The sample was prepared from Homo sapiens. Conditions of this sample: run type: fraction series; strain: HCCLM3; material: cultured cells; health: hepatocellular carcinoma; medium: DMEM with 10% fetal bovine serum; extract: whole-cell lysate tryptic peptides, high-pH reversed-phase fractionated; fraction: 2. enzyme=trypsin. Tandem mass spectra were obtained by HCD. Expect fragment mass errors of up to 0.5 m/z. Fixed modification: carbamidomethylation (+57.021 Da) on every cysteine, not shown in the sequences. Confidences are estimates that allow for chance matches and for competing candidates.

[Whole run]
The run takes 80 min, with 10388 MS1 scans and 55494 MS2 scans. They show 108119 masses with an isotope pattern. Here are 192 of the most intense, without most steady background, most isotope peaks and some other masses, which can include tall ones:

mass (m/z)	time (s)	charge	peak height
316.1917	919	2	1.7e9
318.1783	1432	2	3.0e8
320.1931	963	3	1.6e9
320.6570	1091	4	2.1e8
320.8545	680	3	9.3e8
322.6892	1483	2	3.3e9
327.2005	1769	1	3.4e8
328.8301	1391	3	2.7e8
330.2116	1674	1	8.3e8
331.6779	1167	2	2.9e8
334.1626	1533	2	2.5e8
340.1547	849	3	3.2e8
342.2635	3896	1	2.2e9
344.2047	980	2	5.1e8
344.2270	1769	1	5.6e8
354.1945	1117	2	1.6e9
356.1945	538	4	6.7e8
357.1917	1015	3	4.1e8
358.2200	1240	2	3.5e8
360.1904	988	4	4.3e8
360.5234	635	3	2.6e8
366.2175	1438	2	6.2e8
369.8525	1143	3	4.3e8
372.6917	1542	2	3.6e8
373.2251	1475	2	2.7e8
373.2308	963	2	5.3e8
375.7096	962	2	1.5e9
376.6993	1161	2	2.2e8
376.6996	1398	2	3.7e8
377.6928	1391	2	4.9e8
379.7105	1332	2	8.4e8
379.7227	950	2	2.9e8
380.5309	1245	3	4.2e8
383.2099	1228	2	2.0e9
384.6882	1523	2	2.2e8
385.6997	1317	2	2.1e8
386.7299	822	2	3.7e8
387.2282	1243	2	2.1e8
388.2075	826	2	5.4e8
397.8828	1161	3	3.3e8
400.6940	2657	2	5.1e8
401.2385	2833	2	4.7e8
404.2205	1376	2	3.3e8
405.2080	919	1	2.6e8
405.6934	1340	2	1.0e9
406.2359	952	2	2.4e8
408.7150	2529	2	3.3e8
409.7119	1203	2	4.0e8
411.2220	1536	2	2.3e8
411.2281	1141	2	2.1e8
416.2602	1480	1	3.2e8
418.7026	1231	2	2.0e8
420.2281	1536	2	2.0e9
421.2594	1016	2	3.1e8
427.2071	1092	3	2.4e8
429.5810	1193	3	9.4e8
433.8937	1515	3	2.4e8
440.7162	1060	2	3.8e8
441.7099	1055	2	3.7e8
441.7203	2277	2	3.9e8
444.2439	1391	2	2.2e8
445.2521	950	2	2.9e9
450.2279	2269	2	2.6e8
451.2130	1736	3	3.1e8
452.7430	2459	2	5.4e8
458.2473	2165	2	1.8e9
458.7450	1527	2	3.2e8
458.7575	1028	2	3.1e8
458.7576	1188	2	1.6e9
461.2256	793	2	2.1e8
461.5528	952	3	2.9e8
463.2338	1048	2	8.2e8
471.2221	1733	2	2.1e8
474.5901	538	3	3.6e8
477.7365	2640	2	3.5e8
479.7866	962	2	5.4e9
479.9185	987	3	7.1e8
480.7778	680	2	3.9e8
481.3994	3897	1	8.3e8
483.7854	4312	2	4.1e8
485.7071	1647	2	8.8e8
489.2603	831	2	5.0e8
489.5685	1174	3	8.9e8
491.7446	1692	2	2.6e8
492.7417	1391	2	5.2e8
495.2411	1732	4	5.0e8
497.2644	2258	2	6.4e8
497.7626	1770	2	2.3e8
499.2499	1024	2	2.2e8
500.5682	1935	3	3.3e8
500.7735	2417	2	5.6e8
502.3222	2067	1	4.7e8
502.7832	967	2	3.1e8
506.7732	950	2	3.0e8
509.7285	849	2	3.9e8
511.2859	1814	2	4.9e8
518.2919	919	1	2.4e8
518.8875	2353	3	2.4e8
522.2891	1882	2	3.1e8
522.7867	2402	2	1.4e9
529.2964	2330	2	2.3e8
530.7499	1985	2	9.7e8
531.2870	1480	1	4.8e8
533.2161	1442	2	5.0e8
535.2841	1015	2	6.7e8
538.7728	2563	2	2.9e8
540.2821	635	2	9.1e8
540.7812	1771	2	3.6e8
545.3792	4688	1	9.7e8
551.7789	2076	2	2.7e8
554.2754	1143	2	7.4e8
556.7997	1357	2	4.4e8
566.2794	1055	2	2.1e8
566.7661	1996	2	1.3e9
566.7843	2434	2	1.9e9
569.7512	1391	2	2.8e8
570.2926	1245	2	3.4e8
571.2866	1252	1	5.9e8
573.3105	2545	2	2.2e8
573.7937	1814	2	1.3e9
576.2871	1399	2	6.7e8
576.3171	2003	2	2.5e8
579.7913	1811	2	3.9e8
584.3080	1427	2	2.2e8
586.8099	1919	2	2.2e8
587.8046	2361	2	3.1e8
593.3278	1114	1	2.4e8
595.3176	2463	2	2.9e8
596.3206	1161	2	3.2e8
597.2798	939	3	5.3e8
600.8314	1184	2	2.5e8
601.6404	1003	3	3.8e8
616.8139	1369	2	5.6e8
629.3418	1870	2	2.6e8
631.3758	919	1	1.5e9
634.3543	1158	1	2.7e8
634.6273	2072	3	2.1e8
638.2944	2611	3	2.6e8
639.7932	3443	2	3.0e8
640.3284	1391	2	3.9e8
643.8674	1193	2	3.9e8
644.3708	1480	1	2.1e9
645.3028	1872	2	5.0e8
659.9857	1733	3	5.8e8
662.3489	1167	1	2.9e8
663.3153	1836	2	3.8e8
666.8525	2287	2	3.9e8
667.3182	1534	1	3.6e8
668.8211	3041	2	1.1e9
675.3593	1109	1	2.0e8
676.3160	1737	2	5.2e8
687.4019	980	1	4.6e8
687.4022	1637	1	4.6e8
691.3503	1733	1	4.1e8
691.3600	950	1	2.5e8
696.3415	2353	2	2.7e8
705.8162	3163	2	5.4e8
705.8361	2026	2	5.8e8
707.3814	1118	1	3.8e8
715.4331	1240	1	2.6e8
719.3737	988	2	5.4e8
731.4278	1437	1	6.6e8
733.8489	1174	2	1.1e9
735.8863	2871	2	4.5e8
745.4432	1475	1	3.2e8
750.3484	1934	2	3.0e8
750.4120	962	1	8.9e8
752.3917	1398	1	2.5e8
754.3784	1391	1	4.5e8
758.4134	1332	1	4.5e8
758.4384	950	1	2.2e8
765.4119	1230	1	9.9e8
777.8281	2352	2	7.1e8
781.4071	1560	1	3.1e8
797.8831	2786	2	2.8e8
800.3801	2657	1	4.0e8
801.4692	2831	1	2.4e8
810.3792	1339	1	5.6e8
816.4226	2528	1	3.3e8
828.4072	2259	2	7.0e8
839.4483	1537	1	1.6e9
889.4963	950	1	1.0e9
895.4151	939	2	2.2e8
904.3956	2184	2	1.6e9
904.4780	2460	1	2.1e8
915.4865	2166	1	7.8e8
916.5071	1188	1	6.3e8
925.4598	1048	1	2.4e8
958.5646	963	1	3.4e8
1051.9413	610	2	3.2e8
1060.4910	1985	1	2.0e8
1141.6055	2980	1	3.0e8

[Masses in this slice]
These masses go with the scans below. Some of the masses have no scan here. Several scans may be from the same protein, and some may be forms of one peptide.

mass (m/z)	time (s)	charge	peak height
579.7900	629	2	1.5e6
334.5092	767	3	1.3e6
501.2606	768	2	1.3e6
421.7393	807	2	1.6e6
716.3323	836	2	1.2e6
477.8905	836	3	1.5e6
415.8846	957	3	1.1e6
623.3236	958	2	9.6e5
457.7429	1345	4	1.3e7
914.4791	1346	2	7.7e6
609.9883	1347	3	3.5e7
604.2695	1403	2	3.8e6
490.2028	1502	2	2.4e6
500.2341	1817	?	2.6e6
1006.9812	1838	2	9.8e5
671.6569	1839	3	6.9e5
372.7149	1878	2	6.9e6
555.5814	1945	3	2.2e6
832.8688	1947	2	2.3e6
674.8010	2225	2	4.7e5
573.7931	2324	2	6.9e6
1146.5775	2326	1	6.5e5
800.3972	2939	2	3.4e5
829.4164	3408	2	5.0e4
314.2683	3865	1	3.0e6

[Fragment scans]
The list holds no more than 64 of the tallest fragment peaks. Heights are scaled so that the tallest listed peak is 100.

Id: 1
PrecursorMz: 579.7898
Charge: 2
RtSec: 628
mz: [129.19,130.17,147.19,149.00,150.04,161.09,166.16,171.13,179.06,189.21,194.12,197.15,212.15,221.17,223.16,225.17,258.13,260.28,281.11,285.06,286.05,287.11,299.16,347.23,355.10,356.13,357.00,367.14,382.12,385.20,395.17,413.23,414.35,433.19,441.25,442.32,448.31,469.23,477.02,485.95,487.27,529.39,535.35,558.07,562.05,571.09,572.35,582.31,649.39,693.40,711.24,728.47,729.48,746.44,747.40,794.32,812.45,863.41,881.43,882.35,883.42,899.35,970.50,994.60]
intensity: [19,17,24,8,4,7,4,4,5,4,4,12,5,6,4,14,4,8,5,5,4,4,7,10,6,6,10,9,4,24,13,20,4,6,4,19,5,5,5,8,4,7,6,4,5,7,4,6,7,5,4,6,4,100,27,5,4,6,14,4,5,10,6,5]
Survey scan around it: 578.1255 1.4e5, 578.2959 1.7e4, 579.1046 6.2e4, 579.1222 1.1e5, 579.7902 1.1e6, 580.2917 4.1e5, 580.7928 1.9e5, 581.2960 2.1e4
Peak annotations: [(746.44, "y7"), (747.40, "y7 isotope"), (147.19, "y1"), (385.20, "a4"), (413.23, "b4"), (442.32, "y8++"), (129.19, "y1-H2O"), (881.43, "b9-H2O"), (395.17, "b4-H2O"), (347.23, "y3"), (899.35, "b9"), (485.95, "y9++"), (260.28, "y2"), (529.39, "y10++"), (161.09, "a2"), (649.39, "y6"), (728.47, "y7-H2O"), (970.50, "y9"), (535.35, "y5"), (448.31, "y4"), (883.42, "y8"), (693.40, "b7-H2O"), (794.32, "b8-H2O"), (189.21, "b2"), (171.13, "b2-H2O"), (258.13, "b3-H2O"), (414.35, "b4 isotope"), (812.45, "b8")]
Interpretation: TSSHPNSTSLK [0.99]

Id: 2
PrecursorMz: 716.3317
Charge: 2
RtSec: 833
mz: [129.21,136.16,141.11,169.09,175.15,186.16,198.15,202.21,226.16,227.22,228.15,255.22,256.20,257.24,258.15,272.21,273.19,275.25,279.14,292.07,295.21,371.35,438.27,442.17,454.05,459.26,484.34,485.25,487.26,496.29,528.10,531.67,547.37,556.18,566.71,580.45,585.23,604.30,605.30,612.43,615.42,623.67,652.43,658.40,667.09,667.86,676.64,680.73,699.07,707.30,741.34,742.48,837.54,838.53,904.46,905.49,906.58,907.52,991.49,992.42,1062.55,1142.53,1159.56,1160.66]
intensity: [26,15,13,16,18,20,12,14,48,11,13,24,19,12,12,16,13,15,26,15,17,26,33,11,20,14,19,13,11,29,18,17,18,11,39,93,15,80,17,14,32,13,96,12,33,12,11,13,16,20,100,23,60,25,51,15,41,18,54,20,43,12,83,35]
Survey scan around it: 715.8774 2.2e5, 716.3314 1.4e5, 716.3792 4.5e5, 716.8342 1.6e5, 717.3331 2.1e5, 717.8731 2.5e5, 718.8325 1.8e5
Peak annotations: [(741.34, "y7"), (652.43, "y13++"), (580.45, "y11++"), (1159.56, "y11"), (604.30, "y6"), (991.49, "y9"), (904.46, "y8"), (1062.55, "y10"), (1160.66, "y11 isotope"), (496.29, "y9++"), (371.35, "y7++"), (129.21, "b2"), (255.22, "y2-NH3 or b4-H2O"), (742.48, "y7 isotope"), (992.42, "y9 isotope"), (707.30, "precursor-H2O++"), (186.16, "b3"), (175.15, "y1"), (547.37, "y5"), (605.30, "y6 isotope"), (272.21, "y2"), (136.16, "Y immonium"), (905.49, "y8 isotope"), (273.19, "b4"), (1142.53, "b13-H2O or y11-NH3")]
Interpretation: AGGSPASYHGSTSPR [0.99]

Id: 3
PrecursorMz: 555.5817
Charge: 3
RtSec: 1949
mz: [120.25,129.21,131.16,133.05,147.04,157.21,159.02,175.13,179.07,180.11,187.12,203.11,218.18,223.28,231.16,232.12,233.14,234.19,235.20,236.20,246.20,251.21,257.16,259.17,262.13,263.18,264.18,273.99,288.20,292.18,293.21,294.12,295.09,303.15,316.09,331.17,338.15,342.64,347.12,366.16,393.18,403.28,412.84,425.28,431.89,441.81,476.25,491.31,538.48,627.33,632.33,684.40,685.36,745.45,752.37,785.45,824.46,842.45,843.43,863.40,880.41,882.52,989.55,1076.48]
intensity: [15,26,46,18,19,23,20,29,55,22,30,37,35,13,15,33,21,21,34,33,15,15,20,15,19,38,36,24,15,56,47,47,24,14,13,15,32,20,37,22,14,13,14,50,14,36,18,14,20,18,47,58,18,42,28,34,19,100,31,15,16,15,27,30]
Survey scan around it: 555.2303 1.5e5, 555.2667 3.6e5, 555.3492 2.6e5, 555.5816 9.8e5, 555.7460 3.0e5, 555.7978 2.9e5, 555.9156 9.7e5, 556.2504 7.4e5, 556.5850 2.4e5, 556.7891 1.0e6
Peak annotations: [(842.45, "y8"), (684.40, "y6"), (425.28, "y3"), (785.45, "y7"), (843.43, "y8 isotope"), (1076.48, "y10"), (175.13, "y1"), (989.55, "y9"), (824.46, "y8-H2O"), (685.36, "y6 isotope"), (627.33, "y5"), (880.41, "b8"), (246.20, "a2"), (331.17, "b3"), (288.20, "y2"), (303.15, "a3"), (431.89, "b8-H2O++"), (393.18, "y7++"), (491.31, "b9++")]
Interpretation: LCGEESFGTGSDHIR [0.90]; alternatively LCGEESFGTGSDHLR [0.10]

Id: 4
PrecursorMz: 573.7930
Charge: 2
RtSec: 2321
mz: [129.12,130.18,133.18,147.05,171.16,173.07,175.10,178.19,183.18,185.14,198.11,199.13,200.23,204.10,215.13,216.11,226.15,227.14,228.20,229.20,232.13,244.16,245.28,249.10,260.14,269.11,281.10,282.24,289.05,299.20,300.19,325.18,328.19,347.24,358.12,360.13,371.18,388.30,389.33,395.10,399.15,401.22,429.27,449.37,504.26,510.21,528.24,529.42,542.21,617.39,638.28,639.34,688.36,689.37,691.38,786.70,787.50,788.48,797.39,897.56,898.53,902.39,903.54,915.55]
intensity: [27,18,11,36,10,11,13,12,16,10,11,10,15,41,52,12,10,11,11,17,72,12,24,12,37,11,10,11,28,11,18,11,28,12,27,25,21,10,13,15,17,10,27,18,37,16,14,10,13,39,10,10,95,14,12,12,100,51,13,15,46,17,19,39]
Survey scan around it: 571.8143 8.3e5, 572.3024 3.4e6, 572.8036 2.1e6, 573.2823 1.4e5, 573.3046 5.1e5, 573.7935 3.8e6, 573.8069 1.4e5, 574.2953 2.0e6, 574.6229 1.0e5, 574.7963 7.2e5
Peak annotations: [(787.50, "y7"), (688.36, "y6"), (232.13, "b2"), (788.48, "y7 isotope"), (898.53, "y8-NH3"), (204.10, "a2"), (617.39, "y5"), (915.55, "y8"), (504.26, "y4"), (260.14, "y2"), (147.05, "y1"), (129.12, "y1-H2O"), (360.13, "b3"), (371.18, "y3-H2O"), (689.37, "y6 isotope"), (389.33, "y3")]
Interpretation: ACQVALDEIK [0.99]

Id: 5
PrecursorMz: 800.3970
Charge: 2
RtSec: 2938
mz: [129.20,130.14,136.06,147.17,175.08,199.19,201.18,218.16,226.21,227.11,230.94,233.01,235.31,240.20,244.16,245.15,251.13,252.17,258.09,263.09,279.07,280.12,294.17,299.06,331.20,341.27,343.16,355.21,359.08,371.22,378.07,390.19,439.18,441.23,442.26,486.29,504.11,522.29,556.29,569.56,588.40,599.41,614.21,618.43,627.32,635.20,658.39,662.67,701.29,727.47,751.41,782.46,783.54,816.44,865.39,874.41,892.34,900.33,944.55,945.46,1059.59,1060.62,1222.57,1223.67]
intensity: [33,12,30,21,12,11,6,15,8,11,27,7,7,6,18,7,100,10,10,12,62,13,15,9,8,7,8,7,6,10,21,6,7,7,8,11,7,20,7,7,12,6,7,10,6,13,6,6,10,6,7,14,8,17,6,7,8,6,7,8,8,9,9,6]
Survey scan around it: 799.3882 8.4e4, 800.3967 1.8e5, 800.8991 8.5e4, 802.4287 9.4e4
Peak annotations: [(251.13, "a2"), (279.07, "b2"), (129.20, "y1-H2O"), (136.06, "Y immonium"), (147.17, "y1"), (378.07, "b3"), (816.44, "y7"), (218.16, "y2"), (588.40, "y5"), (701.29, "y6"), (1222.57, "y10"), (331.20, "y3"), (1059.59, "y9"), (442.26, "y4-NH3"), (944.55, "y8"), (441.23, "y4-H2O"), (201.18, "y2-NH3"), (1223.67, "y10 isotope")]
Interpretation: DYVYDKDIEQIAK [0.99]

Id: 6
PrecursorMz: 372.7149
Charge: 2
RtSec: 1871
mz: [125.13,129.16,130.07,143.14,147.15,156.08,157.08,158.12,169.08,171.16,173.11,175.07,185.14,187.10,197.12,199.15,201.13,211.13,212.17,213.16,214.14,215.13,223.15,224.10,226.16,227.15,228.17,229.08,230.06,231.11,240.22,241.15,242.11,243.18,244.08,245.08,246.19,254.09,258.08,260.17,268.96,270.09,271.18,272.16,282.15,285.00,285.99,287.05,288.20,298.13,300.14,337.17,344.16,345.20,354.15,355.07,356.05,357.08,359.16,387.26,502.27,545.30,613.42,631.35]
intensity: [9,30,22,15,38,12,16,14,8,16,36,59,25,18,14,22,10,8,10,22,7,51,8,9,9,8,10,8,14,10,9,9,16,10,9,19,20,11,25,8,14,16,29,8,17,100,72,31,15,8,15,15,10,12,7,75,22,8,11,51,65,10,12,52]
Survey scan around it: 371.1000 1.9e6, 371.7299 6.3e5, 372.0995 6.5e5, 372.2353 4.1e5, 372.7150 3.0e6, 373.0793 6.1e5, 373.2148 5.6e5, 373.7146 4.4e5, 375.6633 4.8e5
Peak annotations: no assignments
Interpretation: no confident match

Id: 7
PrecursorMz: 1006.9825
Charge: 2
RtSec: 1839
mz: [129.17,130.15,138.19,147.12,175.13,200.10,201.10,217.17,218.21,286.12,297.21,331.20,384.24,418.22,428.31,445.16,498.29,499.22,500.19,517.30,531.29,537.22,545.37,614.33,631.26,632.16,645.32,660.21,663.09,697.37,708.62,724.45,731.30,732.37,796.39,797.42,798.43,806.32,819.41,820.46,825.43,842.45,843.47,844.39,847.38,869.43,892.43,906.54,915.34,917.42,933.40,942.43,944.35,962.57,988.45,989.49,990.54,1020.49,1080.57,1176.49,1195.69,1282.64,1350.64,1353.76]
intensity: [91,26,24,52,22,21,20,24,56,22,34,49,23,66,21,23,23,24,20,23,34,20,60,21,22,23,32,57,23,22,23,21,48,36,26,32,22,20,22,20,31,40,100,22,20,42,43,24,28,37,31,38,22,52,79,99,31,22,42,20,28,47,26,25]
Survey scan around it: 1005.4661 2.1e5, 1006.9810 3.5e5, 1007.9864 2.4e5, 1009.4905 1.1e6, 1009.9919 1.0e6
Peak annotations: [(418.22, "y4"), (545.37, "b5"), (660.21, "b6"), (218.21, "y2"), (147.12, "y1"), (331.20, "y3"), (731.30, "b7"), (1282.64, "y13"), (1080.57, "y11"), (531.29, "y5"), (645.32, "y6"), (933.40, "b9"), (1195.69, "y12"), (915.34, "b9-H2O"), (1353.76, "y14"), (906.54, "y9"), (517.30, "a5"), (819.41, "y8"), (286.12, "b3-NH3"), (1020.49, "b10"), (200.10, "y2-H2O"), (1176.49, "b12-H2O")]
Interpretation: KSSELDASDSSSSSNLSLAK [0.99]

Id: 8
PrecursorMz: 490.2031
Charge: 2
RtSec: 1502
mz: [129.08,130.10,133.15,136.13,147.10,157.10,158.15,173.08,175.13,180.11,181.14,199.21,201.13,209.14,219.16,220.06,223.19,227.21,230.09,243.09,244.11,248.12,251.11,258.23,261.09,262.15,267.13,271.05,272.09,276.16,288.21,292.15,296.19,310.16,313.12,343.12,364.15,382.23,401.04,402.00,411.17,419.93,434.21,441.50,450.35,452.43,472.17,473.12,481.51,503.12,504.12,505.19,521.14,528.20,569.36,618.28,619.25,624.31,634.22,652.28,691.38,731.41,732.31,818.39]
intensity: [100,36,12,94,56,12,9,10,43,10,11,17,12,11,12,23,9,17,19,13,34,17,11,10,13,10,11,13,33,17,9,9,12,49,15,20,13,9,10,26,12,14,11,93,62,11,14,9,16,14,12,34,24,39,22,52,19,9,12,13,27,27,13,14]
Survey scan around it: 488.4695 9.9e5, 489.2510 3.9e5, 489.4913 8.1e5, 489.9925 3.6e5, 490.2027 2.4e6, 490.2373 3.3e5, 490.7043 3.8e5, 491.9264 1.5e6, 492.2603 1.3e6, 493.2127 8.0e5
Peak annotations: [(129.08, "y1-H2O"), (136.13, "Y immonium"), (147.10, "y1"), (310.16, "y2"), (528.20, "y4"), (272.09, "b2-NH3"), (691.38, "y5"), (521.14, "b4-H2O"), (271.05, "b2-H2O"), (261.09, "a2"), (652.28, "b5-H2O"), (434.21, "b3-H2O"), (292.15, "y2-H2O")]
Interpretation: QCYSMYK [0.99]

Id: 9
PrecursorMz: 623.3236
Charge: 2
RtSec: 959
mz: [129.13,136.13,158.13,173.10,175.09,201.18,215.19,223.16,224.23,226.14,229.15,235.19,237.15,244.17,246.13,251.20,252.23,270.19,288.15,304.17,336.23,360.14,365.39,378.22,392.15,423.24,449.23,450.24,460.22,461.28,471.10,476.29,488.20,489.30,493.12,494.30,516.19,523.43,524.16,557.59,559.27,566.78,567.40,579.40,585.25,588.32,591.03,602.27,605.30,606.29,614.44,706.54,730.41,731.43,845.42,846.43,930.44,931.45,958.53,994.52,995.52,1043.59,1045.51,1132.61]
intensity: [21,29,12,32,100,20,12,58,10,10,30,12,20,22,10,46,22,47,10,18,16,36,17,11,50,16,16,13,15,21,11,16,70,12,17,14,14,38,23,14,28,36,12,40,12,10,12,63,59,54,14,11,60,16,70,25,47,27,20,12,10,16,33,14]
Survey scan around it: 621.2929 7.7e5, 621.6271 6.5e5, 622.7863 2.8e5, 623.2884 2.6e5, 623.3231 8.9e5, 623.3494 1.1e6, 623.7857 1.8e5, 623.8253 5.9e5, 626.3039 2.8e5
Peak annotations: [(175.09, "y1"), (845.42, "y7"), (488.20, "y4"), (602.27, "y5"), (730.41, "y6"), (270.19, "b3-H2O"), (523.43, "y9++"), (566.78, "y10++"), (1045.51, "y9"), (173.10, "a2"), (846.43, "y7 isotope"), (201.18, "b2"), (958.53, "y8"), (304.17, "y2"), (423.24, "y7++"), (731.43, "y6 isotope"), (1132.61, "y10"), (614.44, "precursor-H2O++"), (516.19, "b5"), (489.30, "y4 isotope"), (585.25, "y5-NH3"), (288.15, "b3")]
Interpretation: LSSIDKNPSER [0.99]

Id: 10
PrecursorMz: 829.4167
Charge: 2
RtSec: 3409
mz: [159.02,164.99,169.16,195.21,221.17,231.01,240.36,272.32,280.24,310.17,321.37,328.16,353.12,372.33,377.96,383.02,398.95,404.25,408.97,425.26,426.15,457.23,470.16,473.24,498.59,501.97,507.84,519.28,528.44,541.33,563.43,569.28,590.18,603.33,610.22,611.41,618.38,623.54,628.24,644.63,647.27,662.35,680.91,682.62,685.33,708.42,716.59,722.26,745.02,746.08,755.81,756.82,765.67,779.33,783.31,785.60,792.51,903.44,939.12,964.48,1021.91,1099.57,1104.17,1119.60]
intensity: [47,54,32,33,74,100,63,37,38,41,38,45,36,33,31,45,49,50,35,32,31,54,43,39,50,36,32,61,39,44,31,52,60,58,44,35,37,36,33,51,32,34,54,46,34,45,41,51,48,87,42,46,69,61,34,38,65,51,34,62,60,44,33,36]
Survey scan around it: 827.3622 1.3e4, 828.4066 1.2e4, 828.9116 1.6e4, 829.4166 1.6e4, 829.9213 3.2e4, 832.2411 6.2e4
Peak annotations: no assignments
Interpretation: no reliable match

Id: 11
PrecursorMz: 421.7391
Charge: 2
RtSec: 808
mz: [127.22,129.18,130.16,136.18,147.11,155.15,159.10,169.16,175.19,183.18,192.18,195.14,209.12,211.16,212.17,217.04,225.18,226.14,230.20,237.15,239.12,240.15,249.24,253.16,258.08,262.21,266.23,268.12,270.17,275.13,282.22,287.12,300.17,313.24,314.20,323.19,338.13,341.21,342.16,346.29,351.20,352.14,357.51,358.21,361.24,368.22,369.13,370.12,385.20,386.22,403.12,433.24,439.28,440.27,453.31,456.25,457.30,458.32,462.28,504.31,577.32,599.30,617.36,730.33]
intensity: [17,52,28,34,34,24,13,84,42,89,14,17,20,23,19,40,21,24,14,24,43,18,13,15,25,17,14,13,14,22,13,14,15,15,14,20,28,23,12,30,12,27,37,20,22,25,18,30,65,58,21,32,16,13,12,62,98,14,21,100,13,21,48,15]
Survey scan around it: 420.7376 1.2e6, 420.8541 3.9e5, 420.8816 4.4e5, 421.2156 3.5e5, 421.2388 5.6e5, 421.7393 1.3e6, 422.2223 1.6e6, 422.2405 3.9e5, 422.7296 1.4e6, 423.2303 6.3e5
Peak annotations: [(504.31, "y5"), (129.18, "b2"), (617.36, "y6"), (147.11, "y1"), (433.24, "y4"), (346.29, "y3"), (226.14, "b3"), (275.13, "y2")]
Interpretation: AGPIASAQK [0.99]

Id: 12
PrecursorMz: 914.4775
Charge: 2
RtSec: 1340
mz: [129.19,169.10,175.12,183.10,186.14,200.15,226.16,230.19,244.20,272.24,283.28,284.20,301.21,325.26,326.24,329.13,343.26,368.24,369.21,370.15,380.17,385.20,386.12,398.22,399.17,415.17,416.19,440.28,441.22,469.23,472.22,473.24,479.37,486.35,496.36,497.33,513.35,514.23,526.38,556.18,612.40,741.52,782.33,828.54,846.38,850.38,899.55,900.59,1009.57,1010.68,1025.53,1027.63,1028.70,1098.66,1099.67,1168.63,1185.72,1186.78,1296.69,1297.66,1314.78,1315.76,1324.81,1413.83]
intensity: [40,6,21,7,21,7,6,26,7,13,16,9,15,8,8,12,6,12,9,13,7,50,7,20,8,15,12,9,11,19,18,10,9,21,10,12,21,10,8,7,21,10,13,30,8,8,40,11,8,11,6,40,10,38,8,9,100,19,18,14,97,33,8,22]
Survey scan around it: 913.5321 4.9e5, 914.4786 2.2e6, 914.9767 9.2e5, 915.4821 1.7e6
Peak annotations: [(1185.72, "y11"), (1314.78, "y12"), (385.20, "y3"), (899.55, "y8"), (1027.63, "y9"), (1098.66, "y10"), (1315.76, "y12 isotope"), (828.54, "y7"), (1413.83, "y13"), (486.35, "a5"), (612.40, "y5"), (513.35, "y4"), (186.14, "b2"), (175.12, "y1"), (398.22, "b4-NH3"), (1186.78, "y11 isotope"), (1296.69, "y12-H2O"), (283.28, "b3-H2O"), (415.17, "b4"), (301.21, "b3"), (368.24, "y3-NH3"), (497.33, "b5-NH3"), (1010.68, "y9-NH3"), (900.59, "y8 isotope"), (496.36, "y4-NH3 or b5-H2O"), (1028.70, "y9 isotope"), (741.52, "y6"), (1168.63, "y11-NH3"), (1009.57, "y9-H2O"), (1099.67, "y10 isotope"), (399.17, "b4-NH3 isotope"), (386.12, "y3 isotope"), (169.10, "b2-NH3")]
Interpretation: GKDNVESAQASEVKPLR [0.99]

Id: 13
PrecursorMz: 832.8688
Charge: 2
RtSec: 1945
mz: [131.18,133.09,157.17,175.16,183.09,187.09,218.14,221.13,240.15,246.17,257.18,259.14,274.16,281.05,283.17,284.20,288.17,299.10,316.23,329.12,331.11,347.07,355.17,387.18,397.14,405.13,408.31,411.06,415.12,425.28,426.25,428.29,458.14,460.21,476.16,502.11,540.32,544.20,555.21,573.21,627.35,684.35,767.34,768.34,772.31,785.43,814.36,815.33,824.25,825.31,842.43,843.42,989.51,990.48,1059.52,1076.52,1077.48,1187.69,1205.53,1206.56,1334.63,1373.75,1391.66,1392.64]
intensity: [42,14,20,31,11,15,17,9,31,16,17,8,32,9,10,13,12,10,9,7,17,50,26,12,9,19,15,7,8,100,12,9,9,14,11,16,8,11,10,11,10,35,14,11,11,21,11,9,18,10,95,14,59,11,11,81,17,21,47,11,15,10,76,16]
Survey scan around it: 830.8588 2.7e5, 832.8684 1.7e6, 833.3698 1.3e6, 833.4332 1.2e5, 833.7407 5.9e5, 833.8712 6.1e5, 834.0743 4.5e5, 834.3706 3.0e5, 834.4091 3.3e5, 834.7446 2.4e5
The same neutral mass as scan 3, in a different charge state and at about the same time. Recurring here: scan 3's y2, y3, y5, y6, y7, y8, y9 and y10.
Peak annotations: [(425.28, "y3"), (842.43, "y8"), (1076.52, "y10"), (1391.66, "y13"), (989.51, "y9"), (1205.53, "y11"), (684.35, "y6"), (274.16, "b2"), (175.16, "y1"), (785.43, "y7"), (157.17, "y1-H2O"), (331.11, "b3"), (1077.48, "y10 isotope"), (246.17, "a2"), (1392.64, "y13 isotope"), (1334.63, "y12"), (408.31, "y3-NH3"), (460.21, "b4"), (843.42, "y8 isotope"), (767.34, "y14-H2O++ or y7-H2O"), (426.25, "y3 isotope"), (288.17, "y2"), (990.48, "y9 isotope"), (1059.52, "y10-NH3"), (1206.56, "y11 isotope"), (627.35, "y5"), (540.32, "y4")]
Interpretation: LCGEESFGTGSDHIR [0.90]; alternatively LCGEESFGTGSDHLR [0.10]

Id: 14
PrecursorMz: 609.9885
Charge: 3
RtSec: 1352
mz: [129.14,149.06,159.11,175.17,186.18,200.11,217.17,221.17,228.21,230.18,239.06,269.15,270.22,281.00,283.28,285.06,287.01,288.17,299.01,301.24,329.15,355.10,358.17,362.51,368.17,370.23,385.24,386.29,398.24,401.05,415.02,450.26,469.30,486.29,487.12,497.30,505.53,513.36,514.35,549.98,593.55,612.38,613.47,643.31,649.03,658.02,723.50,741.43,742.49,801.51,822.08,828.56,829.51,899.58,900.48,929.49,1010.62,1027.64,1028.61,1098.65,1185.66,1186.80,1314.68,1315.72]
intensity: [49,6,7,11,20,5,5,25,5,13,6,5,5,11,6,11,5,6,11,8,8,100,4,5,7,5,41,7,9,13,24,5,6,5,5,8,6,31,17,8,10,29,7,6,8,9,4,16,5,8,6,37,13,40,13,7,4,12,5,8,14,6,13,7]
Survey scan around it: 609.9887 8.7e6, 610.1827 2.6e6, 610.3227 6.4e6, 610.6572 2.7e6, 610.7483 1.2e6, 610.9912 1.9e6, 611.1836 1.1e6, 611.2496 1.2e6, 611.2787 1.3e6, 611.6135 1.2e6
Same neutral mass as scan 12, in a different charge state and at about the same time. Recurring here: scan 12's y5, y6, y7, y8, y9, y10, y11 and y12.
Peak annotations: [(385.24, "y3"), (899.58, "y8"), (828.56, "y7"), (513.36, "y4"), (612.38, "y5"), (415.02, "y7++ or b4"), (186.18, "b2"), (741.43, "y6"), (1185.66, "y11"), (829.51, "y7 isotope"), (1314.68, "y12"), (900.48, "y8 isotope"), (401.05, "b8++"), (1027.64, "y9"), (175.17, "y1"), (593.55, "y11++"), (658.02, "y12++"), (398.24, "b4-NH3"), (649.03, "y12-H2O++"), (301.24, "b3"), (497.30, "b5-NH3"), (801.51, "b8"), (549.98, "y10++"), (1098.65, "y10"), (929.49, "b9"), (613.47, "y5 isotope"), (368.17, "y3-NH3"), (386.29, "y3 isotope"), (822.08, "y15++"), (288.17, "y2"), (1186.80, "y11 isotope"), (643.31, "b6"), (1028.61, "y9 isotope"), (742.49, "y6 isotope"), (450.26, "y8++"), (486.29, "a5"), (723.50, "y6-H2O")]
Interpretation: GKDNVESAQASEVKPLR [0.99]

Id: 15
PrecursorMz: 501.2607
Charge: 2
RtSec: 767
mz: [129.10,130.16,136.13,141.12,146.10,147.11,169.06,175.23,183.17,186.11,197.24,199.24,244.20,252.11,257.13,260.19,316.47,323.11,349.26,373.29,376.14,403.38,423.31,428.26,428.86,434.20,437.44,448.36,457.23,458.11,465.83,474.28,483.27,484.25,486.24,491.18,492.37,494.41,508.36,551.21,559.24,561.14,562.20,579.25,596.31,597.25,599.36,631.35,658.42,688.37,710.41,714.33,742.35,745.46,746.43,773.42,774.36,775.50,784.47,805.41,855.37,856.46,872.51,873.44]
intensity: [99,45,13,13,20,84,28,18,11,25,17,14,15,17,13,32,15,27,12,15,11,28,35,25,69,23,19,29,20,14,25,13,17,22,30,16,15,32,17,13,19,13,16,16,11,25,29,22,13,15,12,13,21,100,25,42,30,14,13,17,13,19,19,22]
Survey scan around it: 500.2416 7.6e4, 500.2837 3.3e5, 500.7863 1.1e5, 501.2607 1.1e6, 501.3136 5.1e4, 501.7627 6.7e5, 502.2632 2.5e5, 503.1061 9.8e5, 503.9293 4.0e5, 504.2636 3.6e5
Peak annotations: [(745.46, "y7"), (129.10, "b2"), (147.11, "y1"), (423.31, "y3"), (494.41, "y4"), (260.19, "y2"), (746.43, "y7 isotope"), (465.83, "y9++"), (873.44, "y8"), (631.35, "y5"), (742.35, "b8"), (437.44, "y8++"), (856.46, "y8-NH3"), (491.18, "b6-NH3"), (579.25, "b7"), (688.37, "y6"), (373.29, "y7++"), (855.37, "b9"), (136.13, "Y immonium"), (257.13, "b3")]
Interpretation: AGQGGHAYLK [0.99]

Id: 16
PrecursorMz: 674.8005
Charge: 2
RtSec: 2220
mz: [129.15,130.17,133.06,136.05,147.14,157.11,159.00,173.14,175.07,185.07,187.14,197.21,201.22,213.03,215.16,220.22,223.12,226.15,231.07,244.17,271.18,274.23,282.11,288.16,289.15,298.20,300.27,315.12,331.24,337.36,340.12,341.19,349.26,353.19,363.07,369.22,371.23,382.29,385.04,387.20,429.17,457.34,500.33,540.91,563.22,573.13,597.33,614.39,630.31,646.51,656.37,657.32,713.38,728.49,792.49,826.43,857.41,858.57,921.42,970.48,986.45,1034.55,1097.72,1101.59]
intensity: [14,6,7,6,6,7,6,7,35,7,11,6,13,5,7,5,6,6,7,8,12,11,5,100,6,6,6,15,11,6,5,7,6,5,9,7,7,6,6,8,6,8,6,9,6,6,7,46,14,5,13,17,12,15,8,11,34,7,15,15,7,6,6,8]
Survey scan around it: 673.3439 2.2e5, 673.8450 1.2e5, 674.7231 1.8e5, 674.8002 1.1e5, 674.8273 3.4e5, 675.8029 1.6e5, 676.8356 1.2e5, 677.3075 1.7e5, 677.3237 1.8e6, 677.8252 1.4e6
Peak annotations: [(614.39, "y5"), (175.07, "y1"), (713.38, "y6"), (274.23, "y2"), (826.43, "y7"), (363.07, "b3"), (1101.59, "y9"), (986.45, "y8"), (133.06, "a1"), (157.11, "y1-H2O"), (597.33, "y5-NH3"), (231.07, "b2-NH3")]
Interpretation: CSDCLVPNEVR [0.99]

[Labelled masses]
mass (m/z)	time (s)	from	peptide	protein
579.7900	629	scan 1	TSSHPNSTSLK	TRIM25
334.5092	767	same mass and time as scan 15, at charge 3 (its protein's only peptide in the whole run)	AGQGGHAYLK	NIPA2 (rests on one peptide)
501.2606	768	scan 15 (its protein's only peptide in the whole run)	AGQGGHAYLK	NIPA2 (rests on one peptide)
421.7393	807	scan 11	AGPIASAQK	MAP4
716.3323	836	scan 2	AGGSPASYHGSTSPR	EPN2 (or a close relative)
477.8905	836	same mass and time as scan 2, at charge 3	AGGSPASYHGSTSPR	EPN2 (or a close relative)
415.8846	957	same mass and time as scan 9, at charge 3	LSSIDKNPSER	ARFGEF2
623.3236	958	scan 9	LSSIDKNPSER	ARFGEF2
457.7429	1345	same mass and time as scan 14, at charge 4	GKDNVESAQASEVKPLR	CDH17
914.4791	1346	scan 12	GKDNVESAQASEVKPLR	CDH17
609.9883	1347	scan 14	GKDNVESAQASEVKPLR	CDH17
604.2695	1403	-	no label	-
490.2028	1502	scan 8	QCYSMYK	CCZ1
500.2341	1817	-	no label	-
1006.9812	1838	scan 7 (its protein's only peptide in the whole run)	KSSELDASDSSSSSNLSLAK	MARK3 (rests on one peptide)
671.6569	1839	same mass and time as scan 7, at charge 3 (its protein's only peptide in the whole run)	KSSELDASDSSSSSNLSLAK	MARK3 (rests on one peptide)
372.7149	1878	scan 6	no label	-
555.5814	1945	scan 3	LCGEESFGTGSDHIR	PGM1 (or a close relative)
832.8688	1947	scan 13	LCGEESFGTGSDHIR	PGM1 (or a close relative)
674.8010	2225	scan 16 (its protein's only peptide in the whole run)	CSDCLVPNEVR	ZFYVE9 (rests on one peptide)
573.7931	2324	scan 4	ACQVALDEIK	ARFGEF2
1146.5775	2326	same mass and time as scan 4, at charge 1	ACQVALDEIK	ARFGEF2
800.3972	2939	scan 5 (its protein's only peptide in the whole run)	DYVYDKDIEQIAK	USP51 (or a close relative) (rests on one peptide)
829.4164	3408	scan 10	no label	-
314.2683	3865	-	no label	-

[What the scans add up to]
- Scans 4 and 9: 2 peptides of Brefeldin A-inhibited guanine nucleotide-exchange protein 2 (ARFGEF2, Q9Y6D5). These scans cover residues 35-44 and 1512-1522 of its 1785 residues.